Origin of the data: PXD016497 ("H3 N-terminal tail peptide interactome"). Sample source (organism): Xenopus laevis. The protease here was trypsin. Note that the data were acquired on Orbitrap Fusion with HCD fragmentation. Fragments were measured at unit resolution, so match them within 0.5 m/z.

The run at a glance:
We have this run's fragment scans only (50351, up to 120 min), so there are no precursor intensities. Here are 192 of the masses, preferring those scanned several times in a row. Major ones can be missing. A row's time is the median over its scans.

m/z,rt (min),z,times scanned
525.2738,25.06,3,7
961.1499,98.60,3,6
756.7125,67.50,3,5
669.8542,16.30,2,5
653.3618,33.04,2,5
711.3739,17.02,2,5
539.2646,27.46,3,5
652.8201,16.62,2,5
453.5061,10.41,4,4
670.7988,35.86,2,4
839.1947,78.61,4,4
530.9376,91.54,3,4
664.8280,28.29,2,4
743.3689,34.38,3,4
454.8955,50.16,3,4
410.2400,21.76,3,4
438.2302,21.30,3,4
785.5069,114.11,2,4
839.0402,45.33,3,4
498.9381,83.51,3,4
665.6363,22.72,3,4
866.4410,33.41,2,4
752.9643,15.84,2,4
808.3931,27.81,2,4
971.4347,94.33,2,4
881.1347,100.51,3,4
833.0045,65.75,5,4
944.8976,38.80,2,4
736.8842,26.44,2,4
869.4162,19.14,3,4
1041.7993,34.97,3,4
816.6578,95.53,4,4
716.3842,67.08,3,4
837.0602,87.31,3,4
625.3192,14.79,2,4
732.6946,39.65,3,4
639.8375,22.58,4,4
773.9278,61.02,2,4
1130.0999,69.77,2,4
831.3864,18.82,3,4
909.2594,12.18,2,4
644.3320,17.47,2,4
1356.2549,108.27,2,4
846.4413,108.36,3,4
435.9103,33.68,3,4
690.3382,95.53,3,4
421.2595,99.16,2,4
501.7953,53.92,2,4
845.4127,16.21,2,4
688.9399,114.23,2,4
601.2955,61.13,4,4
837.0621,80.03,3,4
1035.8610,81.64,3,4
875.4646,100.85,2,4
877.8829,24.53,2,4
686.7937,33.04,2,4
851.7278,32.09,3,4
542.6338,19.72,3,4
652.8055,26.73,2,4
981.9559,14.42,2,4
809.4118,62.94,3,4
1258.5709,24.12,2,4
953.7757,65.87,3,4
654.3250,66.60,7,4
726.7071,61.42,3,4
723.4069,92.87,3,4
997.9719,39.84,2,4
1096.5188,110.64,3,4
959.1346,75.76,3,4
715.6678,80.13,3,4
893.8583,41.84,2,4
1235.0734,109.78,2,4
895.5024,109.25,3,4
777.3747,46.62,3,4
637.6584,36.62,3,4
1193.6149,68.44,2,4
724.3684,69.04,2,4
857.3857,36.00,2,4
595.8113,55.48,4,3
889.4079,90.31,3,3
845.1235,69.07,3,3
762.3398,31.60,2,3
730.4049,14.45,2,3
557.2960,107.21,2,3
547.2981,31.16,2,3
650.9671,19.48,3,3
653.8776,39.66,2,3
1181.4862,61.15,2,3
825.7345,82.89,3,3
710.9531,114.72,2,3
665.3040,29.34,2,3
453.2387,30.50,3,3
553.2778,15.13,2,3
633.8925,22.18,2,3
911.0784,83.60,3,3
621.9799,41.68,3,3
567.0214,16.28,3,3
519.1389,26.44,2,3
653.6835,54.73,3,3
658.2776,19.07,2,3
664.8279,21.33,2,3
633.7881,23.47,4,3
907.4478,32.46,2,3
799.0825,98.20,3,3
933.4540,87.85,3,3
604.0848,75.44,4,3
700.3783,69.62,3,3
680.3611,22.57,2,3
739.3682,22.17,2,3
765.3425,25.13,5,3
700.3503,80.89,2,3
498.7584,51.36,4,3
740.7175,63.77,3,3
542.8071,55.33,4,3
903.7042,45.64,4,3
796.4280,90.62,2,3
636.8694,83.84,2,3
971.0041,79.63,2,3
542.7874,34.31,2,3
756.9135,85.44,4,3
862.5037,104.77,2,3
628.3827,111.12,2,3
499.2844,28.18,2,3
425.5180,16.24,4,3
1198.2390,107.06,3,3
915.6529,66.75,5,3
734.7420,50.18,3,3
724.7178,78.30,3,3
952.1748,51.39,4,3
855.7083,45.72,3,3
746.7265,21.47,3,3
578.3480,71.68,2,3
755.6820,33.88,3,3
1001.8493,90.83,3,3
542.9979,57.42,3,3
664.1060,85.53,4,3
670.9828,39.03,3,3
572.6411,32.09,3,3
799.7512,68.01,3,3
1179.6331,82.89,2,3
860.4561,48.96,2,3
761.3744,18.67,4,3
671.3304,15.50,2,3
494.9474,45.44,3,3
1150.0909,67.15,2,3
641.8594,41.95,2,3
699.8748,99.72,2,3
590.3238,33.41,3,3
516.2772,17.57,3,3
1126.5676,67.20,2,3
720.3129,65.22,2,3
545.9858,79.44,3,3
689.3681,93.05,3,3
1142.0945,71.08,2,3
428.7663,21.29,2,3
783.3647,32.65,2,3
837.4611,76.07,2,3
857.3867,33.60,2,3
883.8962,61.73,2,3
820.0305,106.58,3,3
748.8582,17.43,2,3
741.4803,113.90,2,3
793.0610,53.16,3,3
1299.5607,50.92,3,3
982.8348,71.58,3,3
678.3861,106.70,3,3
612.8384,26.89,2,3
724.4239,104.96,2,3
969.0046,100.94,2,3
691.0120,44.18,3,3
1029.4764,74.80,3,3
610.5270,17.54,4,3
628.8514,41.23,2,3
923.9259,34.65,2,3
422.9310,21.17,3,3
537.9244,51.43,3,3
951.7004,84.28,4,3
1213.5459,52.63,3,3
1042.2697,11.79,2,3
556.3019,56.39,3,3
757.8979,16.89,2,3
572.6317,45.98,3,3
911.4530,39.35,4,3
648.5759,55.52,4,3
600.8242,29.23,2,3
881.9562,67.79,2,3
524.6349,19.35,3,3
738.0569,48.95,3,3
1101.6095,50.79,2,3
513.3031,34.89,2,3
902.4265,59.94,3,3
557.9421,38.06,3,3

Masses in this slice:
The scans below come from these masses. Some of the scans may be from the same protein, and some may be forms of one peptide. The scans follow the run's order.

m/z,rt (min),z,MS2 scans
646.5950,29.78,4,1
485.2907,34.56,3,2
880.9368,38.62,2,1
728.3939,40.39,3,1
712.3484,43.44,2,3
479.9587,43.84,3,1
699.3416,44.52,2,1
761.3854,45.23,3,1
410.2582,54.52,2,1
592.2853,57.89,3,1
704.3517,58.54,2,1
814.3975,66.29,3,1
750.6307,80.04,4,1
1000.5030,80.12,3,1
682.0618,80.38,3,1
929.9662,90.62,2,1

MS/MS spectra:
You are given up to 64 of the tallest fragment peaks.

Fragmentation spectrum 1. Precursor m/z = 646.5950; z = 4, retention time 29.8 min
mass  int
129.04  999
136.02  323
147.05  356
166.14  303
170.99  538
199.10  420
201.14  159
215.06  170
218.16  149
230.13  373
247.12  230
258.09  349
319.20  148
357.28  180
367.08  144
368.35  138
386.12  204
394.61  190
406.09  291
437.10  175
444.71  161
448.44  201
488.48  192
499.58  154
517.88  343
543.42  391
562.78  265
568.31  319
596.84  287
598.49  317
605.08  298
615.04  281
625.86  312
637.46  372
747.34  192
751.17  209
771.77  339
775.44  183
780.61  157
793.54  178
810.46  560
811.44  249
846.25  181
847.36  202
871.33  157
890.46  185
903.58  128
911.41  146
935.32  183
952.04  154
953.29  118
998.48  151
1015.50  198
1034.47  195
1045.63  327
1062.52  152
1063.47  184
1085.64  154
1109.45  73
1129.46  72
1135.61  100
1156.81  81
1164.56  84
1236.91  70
Ranking:
1. VVASVHASISGSSASSASSTPEVKPLK, probability 90%
From: Arf-GAP domain and FG repeat-containing protein 1 isoform X3 (agfg1.L, A0A8J0VDJ3)
Assignments: 129.04 y1-H2O | 147.05 y1 | 170.99 a2 | 199.10 b2 | 357.28 y3 or b4 | 543.42 y10++ | 751.17 b8 | 793.54 b18++ | 810.46 y7 | 811.44 y7 iso1 | 911.41 y8 | 998.48 y9 | 1085.64 y10 | 1164.56 b13-H2O

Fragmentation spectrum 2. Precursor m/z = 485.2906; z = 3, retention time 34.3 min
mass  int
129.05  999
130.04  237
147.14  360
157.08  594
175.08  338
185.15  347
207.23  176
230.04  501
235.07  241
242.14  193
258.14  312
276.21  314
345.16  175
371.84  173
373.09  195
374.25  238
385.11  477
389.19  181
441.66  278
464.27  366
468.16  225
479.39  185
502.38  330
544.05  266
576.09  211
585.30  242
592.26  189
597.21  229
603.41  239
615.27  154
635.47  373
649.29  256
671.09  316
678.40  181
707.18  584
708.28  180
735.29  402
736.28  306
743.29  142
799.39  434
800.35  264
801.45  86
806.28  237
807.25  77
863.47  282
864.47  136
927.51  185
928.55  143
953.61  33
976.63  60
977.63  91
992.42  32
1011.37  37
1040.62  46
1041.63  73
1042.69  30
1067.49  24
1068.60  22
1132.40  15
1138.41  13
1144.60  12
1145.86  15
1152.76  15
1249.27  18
Ranking:
1. LATQLKGPIM(ox)PIR, probability 99%
From: 60S ribosomal protein L13 (rpl13.S, Q6DJN5)
Assignments: 157.08 a2 or y1-H2O | 175.08 y1 | 185.15 b2 | 258.14 a3 | 371.84 y6++ | 385.11 y3 | 464.27 y8++ | 479.39 prec-H2O+++ | 585.30 y10++ | 635.47 y11++ | 671.09 y12++ | 799.39 y7 | 800.35 y7 iso1 | 927.51 y8 | 1040.62 y9

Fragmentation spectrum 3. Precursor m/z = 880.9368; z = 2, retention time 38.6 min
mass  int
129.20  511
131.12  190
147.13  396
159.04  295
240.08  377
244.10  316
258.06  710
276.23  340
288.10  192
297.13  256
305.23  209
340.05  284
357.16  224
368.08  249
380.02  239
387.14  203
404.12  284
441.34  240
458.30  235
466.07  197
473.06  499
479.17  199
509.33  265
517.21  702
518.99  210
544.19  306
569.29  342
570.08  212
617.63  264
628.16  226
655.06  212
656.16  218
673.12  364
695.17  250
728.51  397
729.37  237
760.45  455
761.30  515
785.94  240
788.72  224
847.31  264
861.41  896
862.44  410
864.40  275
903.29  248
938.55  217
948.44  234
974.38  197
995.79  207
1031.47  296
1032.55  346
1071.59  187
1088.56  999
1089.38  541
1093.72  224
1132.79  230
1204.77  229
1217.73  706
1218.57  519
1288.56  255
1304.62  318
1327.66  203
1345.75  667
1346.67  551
Ranking:
1. SAEQGAEGGLTGSVLQEK, probability 99%
From: Mitochondrial import inner membrane translocase subunit TIM50 (timm50.S, A0A1L8F409)
Assignments: 129.20 y1-H2O | 131.12 a2 | 147.13 y1 | 159.04 b2 | 276.23 y2 | 288.10 b3 | 387.14 y3-NH3 | 404.12 y3 | 473.06 b5 | 517.21 y4 | 544.19 b6 | 655.06 b7-H2O | 656.16 b7-NH3 | 673.12 b7 | 760.45 y7 | 861.41 y8 | 862.44 y8 iso1 | 974.38 y9 | 1031.47 y10 | 1071.59 y11-NH3 | 1088.56 y11 | 1089.38 y11 iso1 | 1217.73 y12 | 1218.57 y12 iso1 | 1288.56 y13 | 1327.66 y14-H2O | 1345.75 y14 | 1346.67 y14 iso1

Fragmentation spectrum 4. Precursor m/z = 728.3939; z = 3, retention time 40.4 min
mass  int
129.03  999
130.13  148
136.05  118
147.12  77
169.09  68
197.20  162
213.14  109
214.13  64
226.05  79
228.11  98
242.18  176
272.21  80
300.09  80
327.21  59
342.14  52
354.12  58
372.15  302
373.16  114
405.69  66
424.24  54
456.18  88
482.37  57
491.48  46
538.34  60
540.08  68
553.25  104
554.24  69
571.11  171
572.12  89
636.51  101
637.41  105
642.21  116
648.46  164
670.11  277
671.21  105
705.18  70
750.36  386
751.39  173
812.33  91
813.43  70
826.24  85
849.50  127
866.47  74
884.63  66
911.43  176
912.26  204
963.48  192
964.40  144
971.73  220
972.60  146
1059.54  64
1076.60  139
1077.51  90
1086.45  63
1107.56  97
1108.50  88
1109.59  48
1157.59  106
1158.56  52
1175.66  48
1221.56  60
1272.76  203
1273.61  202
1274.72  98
Ranking:
1. LKPDEGGDVPVLNVSYKPQK, probability 99%
From: ATP-binding cassette sub-family E member 1 (abce1.S, Q7ZWZ3)
Assignments: 129.03 y1-H2O | 136.05 immonium Y | 147.12 y1 | 228.11 b4++ | 242.18 b2 | 354.12 y3-H2O | 372.15 y3 | 456.18 b9++ | 750.36 y6 | 751.39 y6 iso1 | 812.33 b8 | 849.50 y7 | 911.43 b9 | 963.48 y8 | 964.40 y8 iso1 | 971.73 y18++ | 1059.54 y9-NH3 | 1076.60 y9 | 1077.51 y9 iso1 | 1107.56 b11 | 1175.66 y10 | 1272.76 y11 | 1273.61 y11 iso1

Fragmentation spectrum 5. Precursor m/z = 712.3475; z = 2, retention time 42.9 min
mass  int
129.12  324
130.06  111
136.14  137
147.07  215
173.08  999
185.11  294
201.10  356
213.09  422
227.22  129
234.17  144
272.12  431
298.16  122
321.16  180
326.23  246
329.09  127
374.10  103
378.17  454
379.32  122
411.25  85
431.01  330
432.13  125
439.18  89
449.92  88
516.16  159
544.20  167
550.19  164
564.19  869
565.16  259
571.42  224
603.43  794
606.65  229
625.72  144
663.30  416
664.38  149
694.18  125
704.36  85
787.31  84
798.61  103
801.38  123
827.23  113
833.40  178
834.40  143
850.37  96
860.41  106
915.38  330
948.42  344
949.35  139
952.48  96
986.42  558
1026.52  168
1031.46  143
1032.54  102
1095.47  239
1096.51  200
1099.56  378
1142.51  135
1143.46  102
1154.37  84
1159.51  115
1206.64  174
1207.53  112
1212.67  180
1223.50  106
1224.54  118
Ranking:
1. TVQM(ox)DGLVWGSSK, probability 99%
From: Elongation factor 1-delta (eef1d, P29693)
Assignments: 129.12 y1-H2O | 147.07 y1 | 173.08 a2 | 201.10 b2 | 234.17 y2 | 321.16 y3 | 329.09 b3 | 378.17 y4 | 379.32 y4 iso1 | 564.19 y5 | 565.16 y5 iso1 | 603.43 y11-H2O++ | 663.30 y6 | 664.38 y6 iso1 | 833.40 y8 | 860.41 b8 | 948.42 y9 | 949.35 y9 iso1 | 1095.47 y10 | 1096.51 y10 iso1 | 1223.50 y11

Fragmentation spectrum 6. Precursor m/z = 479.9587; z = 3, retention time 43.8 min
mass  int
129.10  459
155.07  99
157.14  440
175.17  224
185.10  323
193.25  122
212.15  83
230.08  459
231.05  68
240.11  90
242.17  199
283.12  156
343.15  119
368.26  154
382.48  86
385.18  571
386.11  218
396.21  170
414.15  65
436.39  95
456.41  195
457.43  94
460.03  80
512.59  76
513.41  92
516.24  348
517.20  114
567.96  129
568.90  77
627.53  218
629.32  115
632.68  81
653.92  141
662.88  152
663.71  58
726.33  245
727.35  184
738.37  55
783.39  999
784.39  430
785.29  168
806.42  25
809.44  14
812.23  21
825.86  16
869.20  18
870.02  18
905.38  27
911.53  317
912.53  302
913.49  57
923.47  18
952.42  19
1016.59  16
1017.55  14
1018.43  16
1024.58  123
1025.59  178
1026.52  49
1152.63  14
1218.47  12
Compared with scan 2, the neutral mass is about 16.00 Da lighter. Recurring here: that scan's b2, y1 and y3. Shifted by that mass, divided by the ion's charge: that scan's y7 to 783.39, y8 to 911.53, y8++ to 456.41, y9 to 1024.58, y11++ to 627.53.
Ranking:
1. LATQLKGPIMPIR, probability 99%
From: 60S ribosomal protein L13 (rpl13.S, Q6DJN5)
Assignments: 157.14 a2 or y1-H2O | 175.17 y1 | 185.10 b2 | 193.25 y3++ | 368.26 y3-NH3 | 385.18 y3 | 396.21 b4-H2O or b8-H2O++ | 414.15 b4 | 456.41 y8++ | 512.59 y9++ | 516.24 y4 | 517.20 y4 iso1 | 627.53 y11++ | 629.32 y5 | 632.68 b12++ | 653.92 y12-H2O++ | 662.88 y12++ | 726.33 y6 | 783.39 y7 | 784.39 y7 iso1 | 809.44 b8 | 911.53 y8 | 1024.58 y9 | 1152.63 y10

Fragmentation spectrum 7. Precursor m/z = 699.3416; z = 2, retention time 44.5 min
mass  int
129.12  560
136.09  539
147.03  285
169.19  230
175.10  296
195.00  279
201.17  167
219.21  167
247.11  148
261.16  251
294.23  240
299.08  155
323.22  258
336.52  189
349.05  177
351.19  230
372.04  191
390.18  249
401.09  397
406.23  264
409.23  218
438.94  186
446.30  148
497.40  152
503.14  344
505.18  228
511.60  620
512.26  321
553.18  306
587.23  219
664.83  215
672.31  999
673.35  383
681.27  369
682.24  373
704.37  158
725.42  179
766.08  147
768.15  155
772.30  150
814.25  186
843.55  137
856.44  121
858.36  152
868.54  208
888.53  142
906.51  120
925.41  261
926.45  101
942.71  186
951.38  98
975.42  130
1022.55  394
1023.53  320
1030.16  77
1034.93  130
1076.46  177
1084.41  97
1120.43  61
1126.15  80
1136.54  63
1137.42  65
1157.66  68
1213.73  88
Ranking: none found

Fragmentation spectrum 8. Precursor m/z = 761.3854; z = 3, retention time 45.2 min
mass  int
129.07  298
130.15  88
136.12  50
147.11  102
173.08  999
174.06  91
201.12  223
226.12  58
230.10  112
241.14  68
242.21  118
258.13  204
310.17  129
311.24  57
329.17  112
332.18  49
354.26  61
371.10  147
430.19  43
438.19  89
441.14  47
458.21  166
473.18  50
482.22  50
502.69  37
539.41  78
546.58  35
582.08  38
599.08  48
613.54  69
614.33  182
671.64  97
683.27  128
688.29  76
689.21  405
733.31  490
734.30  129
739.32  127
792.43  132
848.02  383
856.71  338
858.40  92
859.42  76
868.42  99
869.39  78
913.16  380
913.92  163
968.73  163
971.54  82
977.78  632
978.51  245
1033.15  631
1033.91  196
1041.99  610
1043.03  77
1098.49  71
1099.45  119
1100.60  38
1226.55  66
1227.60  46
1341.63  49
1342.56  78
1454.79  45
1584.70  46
Ranking:
1. SLQEIQELDKDDESLTKYK, probability 99%
From: MGC81977 protein (arhgdig.S, Q68F32)
Assignments: 129.07 y1-H2O | 136.12 immonium Y | 147.11 y1 | 173.08 a2 | 201.12 b2 | 310.17 y2 | 329.17 b3 | 430.19 a4 | 438.19 y3 | 441.14 b4-NH3 | 458.21 b4 | 539.41 y4 | 671.64 y11++ | 739.32 y6 | 792.43 y13++ | 856.71 y14++ | 868.42 y7 | 913.16 y15++ | 968.73 y16-H2O++ | 977.78 y16++ | 1041.99 y17++ | 1098.49 y9 | 1226.55 y10 | 1227.60 y10 iso1 | 1341.63 y11 | 1454.79 y12

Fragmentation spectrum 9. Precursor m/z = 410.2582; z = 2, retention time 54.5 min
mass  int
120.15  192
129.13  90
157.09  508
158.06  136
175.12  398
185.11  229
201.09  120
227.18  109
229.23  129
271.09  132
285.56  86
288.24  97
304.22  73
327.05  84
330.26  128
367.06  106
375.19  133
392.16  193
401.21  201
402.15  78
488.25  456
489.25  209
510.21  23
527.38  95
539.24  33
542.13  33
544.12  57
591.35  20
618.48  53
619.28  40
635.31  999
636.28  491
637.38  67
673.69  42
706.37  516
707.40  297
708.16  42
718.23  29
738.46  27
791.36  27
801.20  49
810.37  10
Ranking:
1. LAFSIIR, probability 99%
From: Small glutamine-rich tetratricopeptide repeat-containing protein alpha (XELAEV_18006214mg, A0A974E075)
Assignments: 120.15 immonium F | 157.09 a2 | 175.12 y1 | 185.11 b2 | 271.09 y2-NH3 | 288.24 y2 | 304.22 a3 | 488.25 y4 | 635.31 y5 | 636.28 y5 iso1 | 706.37 y6 | 707.40 y6 iso1

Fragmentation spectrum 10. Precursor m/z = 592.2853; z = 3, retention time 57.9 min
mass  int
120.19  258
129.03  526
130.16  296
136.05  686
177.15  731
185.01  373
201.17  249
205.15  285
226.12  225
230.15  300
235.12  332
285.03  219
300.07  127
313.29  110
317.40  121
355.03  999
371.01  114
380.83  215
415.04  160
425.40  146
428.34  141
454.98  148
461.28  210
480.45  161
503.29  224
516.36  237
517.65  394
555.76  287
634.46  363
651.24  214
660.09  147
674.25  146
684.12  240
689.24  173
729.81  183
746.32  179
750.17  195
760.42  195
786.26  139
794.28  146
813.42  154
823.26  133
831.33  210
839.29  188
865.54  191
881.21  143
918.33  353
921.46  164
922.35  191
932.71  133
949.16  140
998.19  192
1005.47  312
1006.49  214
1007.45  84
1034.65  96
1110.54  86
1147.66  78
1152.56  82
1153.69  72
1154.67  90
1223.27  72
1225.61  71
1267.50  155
Ranking:
1. GFGFVDFSSAEDAKAAR, probability 99%
From: Nucleolin (ncl.S, Q06459)
Assignments: 120.19 immonium F | 177.15 a2 | 205.15 b2 | 300.07 y3-NH3 | 317.40 y3 | 380.83 y7++ | 503.29 y10++ | 516.36 y5 | 634.46 y12++ | 684.12 y13++ | 729.81 b14++ | 760.42 y7 | 786.26 y15++ | 831.33 y8 | 918.33 y9 | 1005.47 y10 | 1006.49 y10 iso1 | 1152.56 y11 | 1153.69 y11 iso1 | 1267.50 y12

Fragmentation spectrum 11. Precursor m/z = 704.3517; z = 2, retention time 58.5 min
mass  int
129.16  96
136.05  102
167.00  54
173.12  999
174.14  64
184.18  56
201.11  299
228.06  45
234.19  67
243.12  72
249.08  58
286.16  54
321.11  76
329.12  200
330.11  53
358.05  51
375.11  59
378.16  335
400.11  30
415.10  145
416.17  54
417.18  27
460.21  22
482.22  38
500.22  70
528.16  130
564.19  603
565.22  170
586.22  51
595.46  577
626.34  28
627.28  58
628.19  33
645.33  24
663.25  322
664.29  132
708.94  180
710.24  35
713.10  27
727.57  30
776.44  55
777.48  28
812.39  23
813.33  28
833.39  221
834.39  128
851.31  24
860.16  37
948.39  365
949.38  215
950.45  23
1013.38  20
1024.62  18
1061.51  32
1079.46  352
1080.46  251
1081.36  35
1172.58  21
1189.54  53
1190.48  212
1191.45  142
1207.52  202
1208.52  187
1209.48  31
Against scan 5, this peptide measures about 15.99 Da lighter. Recurring here: that scan's b3, y2, y3, y4, y5, y6, y8 and y9. Shifted by that mass: that scan's y10 to 1079.46, y11 to 1207.52.
Ranking:
1. TVQMDGLVWGSSK, probability 99%
From: Elongation factor 1-delta (eef1d, P29693)
Assignments: 129.16 y1-H2O | 173.12 a2 | 201.11 b2 | 234.19 y2 | 321.11 y3 | 329.12 b3 | 378.16 y4 | 460.21 b4 | 564.19 y5 | 565.22 y5 iso1 | 595.46 y11-H2O++ | 645.33 y6-H2O | 663.25 y6 | 664.29 y6 iso1 | 776.44 y7 | 777.48 y7 iso1 | 833.39 y8 | 834.39 y8 iso1 | 948.39 y9 | 949.38 y9 iso1 | 1013.38 b9-NH3 | 1061.51 y10-H2O | 1079.46 y10 | 1080.46 y10 iso1 | 1189.54 y11-H2O | 1190.48 y11-NH3 | 1191.45 y11-NH3 iso1 | 1207.52 y11 | 1208.52 y11 iso1

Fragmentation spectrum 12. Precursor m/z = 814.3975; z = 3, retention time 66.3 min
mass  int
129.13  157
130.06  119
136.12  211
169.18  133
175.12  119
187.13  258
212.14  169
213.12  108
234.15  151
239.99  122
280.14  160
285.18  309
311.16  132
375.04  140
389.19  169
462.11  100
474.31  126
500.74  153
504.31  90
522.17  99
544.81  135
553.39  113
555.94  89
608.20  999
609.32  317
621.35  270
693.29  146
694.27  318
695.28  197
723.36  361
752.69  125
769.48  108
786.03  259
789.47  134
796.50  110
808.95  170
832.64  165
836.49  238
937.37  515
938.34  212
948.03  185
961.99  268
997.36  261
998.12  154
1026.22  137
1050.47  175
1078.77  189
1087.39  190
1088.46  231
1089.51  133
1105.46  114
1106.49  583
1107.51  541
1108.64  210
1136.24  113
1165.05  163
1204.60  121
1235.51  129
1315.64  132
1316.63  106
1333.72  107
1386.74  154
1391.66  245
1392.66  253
Ranking:
1. LGNYAGAVRDCEAAITIDPNYSK, probability 90%
From: Small glutamine-rich tetratricopeptide repeat-containing protein alpha (XELAEV_18006214mg, A0A974E075)
Assignments: 129.13 y1-H2O | 136.12 immonium Y | 234.15 y2 | 285.18 b3 | 608.20 y5 | 609.32 y5 iso1 | 723.36 y6 | 836.49 y7 | 937.37 y8 | 938.34 y8 iso1 | 961.99 y18++ | 1050.47 y9 | 1136.24 y21++ | 1391.66 b14 | 1392.66 b14 iso1

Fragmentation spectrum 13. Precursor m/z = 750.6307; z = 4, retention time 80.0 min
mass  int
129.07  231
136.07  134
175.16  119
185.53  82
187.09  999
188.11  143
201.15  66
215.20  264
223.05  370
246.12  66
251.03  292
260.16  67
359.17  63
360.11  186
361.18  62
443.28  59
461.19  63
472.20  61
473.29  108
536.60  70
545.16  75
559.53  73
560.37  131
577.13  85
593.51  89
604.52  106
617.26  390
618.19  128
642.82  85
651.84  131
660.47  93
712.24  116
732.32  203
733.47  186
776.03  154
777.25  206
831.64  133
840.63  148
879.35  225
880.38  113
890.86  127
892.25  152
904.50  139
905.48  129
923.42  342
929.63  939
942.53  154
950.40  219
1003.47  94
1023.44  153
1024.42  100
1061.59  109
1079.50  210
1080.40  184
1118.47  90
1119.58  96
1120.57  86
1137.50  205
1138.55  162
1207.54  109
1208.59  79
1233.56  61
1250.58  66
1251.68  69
Ranking:
1. TLFVRGLSEDTTEETLKEAFDGSINAR, probability 99%
From: Nucleolin (ncl.S, Q06459)
Assignments: 175.16 y1 | 187.09 a2 | 215.20 b2 | 246.12 y2 | 360.11 y3 | 361.18 y3 iso1 | 443.28 b4-H2O | 461.19 b4 | 473.29 y4 | 604.52 y11++ | 617.26 y6 | 618.19 y6 iso1 | 732.32 y7 | 776.03 y14++ or y21+++ | 840.63 y15++ or b15++ | 879.35 y8 | 880.38 y8 iso1 | 890.86 y16++ | 923.42 y25-H2O+++ or y25-NH3+++ | 942.53 b26+++ | 950.40 y9 | 1003.47 b9 | 1079.50 y10 | 1118.47 b10 | 1207.54 y11 | 1208.59 y11 iso1

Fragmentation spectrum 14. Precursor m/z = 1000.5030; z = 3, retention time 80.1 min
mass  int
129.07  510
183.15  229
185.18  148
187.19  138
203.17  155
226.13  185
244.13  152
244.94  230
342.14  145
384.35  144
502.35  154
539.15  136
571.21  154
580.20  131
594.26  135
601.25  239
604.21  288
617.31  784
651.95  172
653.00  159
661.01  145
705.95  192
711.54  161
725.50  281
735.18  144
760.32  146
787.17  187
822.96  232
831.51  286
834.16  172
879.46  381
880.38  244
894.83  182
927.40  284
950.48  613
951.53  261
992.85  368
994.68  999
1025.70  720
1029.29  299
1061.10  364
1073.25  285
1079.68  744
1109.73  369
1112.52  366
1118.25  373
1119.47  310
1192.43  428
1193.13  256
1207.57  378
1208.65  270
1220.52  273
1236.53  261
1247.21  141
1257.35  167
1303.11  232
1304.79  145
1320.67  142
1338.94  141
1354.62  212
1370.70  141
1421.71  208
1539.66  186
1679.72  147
Same neutral mass as scan 13, in a different charge state and at about the same time. Recurring here: that scan's y8, y9, y10, y11 and y11++.
Ranking:
1. TLFVRGLSEDTTEETLKEAFDGSINAR, probability 99%
From: Nucleolin (ncl.S, Q06459)
Assignments: 187.19 a2 | 342.14 y3-H2O | 502.35 b9++ | 594.26 y16+++ | 604.21 y11++ | 617.31 y6 or b5 | 661.01 b12++ or y12++ | 711.54 y13++ | 725.50 b13++ | 831.51 b15-H2O++ or y15-H2O++ | 879.46 y8 | 880.38 y8 iso1 | 950.48 y9 | 951.53 y9 iso1 | 994.68 prec-H2O+++ | 1025.70 b18++ | 1061.10 b19++ | 1079.68 y10 | 1192.43 y22++ or b21++ | 1207.57 y11 | 1208.65 y11 iso1 | 1220.52 b22++ | 1320.67 y12 or b12 | 1421.71 y13 | 1679.72 y15 or b15

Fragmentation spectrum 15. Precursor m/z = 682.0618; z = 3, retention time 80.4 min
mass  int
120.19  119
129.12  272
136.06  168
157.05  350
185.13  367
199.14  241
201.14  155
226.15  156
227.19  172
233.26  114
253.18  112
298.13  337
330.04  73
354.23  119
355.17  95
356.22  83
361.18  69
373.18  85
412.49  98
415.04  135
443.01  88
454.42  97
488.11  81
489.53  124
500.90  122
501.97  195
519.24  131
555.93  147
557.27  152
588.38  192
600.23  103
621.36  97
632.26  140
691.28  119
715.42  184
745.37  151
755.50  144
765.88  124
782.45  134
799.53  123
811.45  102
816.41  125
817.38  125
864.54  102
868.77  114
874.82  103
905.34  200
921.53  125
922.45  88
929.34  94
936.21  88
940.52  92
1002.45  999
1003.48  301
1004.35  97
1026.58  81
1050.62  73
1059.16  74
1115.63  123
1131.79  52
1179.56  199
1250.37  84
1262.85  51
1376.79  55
Ranking:
1. LALLEQNFLPTTDVKLTK, probability 99%
From: 26S proteasome non-ATPase regulatory subunit 8 (psmd8.L, A2RV94)
Assignments: 120.19 immonium F | 129.12 y1-H2O | 157.05 a2 | 185.13 b2 | 298.13 b3 | 361.18 y3 | 489.53 y4 | 501.97 y9++ | 588.38 y5 | 632.26 y11++ | 782.45 b7 | 905.34 y8 | 929.34 b8 | 940.52 b17-H2O++ | 1002.45 y9 | 1003.48 y9 iso1 | 1115.63 y10 | 1262.85 y11 | 1376.79 y12

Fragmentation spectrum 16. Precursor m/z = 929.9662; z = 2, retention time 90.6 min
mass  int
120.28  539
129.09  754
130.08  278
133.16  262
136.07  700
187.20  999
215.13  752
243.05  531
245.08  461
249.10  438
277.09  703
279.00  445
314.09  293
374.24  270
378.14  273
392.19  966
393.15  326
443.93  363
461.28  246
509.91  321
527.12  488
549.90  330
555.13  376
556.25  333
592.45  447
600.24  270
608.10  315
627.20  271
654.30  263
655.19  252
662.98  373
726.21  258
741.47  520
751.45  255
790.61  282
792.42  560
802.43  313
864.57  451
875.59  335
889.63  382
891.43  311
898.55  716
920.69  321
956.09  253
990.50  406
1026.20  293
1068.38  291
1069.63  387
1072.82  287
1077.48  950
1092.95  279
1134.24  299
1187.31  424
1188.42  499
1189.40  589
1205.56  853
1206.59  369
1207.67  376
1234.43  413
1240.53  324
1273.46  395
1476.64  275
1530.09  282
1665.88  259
Ranking:
1. FEDYVQSVDIAAFNKI, probability 99%
From: Elongation factor 1-delta (eef1d, P29693)
Assignments: 136.07 immonium Y | 249.10 a2 | 277.09 b2 | 374.24 y3 | 392.19 b3 | 393.15 b3 iso1 | 555.13 b4 | 592.45 y5 | 654.30 b5 | 864.57 b15++ | 891.43 y8 | 920.69 prec-H2O++ | 990.50 y9 | 1077.48 y10 | 1205.56 y11 | 1206.59 y11 iso1

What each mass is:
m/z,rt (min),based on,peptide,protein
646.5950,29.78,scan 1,VVASVHASISGSSASSASSTPEVKPLK,agfg1.L
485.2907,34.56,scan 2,LATQLKGPIM(ox)PIR,rpl13.S
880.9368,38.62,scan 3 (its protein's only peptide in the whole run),SAEQGAEGGLTGSVLQEK,timm50.S (rests on one peptide)
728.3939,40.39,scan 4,LKPDEGGDVPVLNVSYKPQK,abce1.S
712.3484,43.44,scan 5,TVQM(ox)DGLVWGSSK,eef1d
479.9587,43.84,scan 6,LATQLKGPIMPIR,rpl13.S
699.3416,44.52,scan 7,unknown,-
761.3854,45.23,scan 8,SLQEIQELDKDDESLTKYK,arhgdig.S
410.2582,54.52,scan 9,LAFSIIR,Small glutamine-rich tetratricopeptide repeat-containing protein alpha (A0A974E075)
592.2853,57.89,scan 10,GFGFVDFSSAEDAKAAR,ncl.S
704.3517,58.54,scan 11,TVQMDGLVWGSSK,eef1d
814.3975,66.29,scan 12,LGNYAGAVRDCEAAITIDPNYSK,Small glutamine-rich tetratricopeptide repeat-containing protein alpha (A0A974E075)
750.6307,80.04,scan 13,TLFVRGLSEDTTEETLKEAFDGSINAR,ncl.S
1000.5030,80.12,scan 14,TLFVRGLSEDTTEETLKEAFDGSINAR,ncl.S
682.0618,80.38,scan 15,LALLEQNFLPTTDVKLTK,psmd8.L
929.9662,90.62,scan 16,FEDYVQSVDIAAFNKI,eef1d

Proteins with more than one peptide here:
- Scans 5, 11 and 16: 2 peptides of Elongation factor 1-delta (eef1d, P29693). These scans cover residues 204-216 and 250-265 of its 265 residues.
- Scans 9 and 12: 2 peptides of Small glutamine-rich tetratricopeptide repeat-containing protein alpha (XELAEV_18006214mg, A0A974E075). These scans cover residues 7-13 and 135-157 of its 314 residues.
- Scans 10, 13 and 14: 2 peptides of Nucleolin (ncl.S, Q06459). These scans cover residues 555-581 and 593-609 of its 705 residues.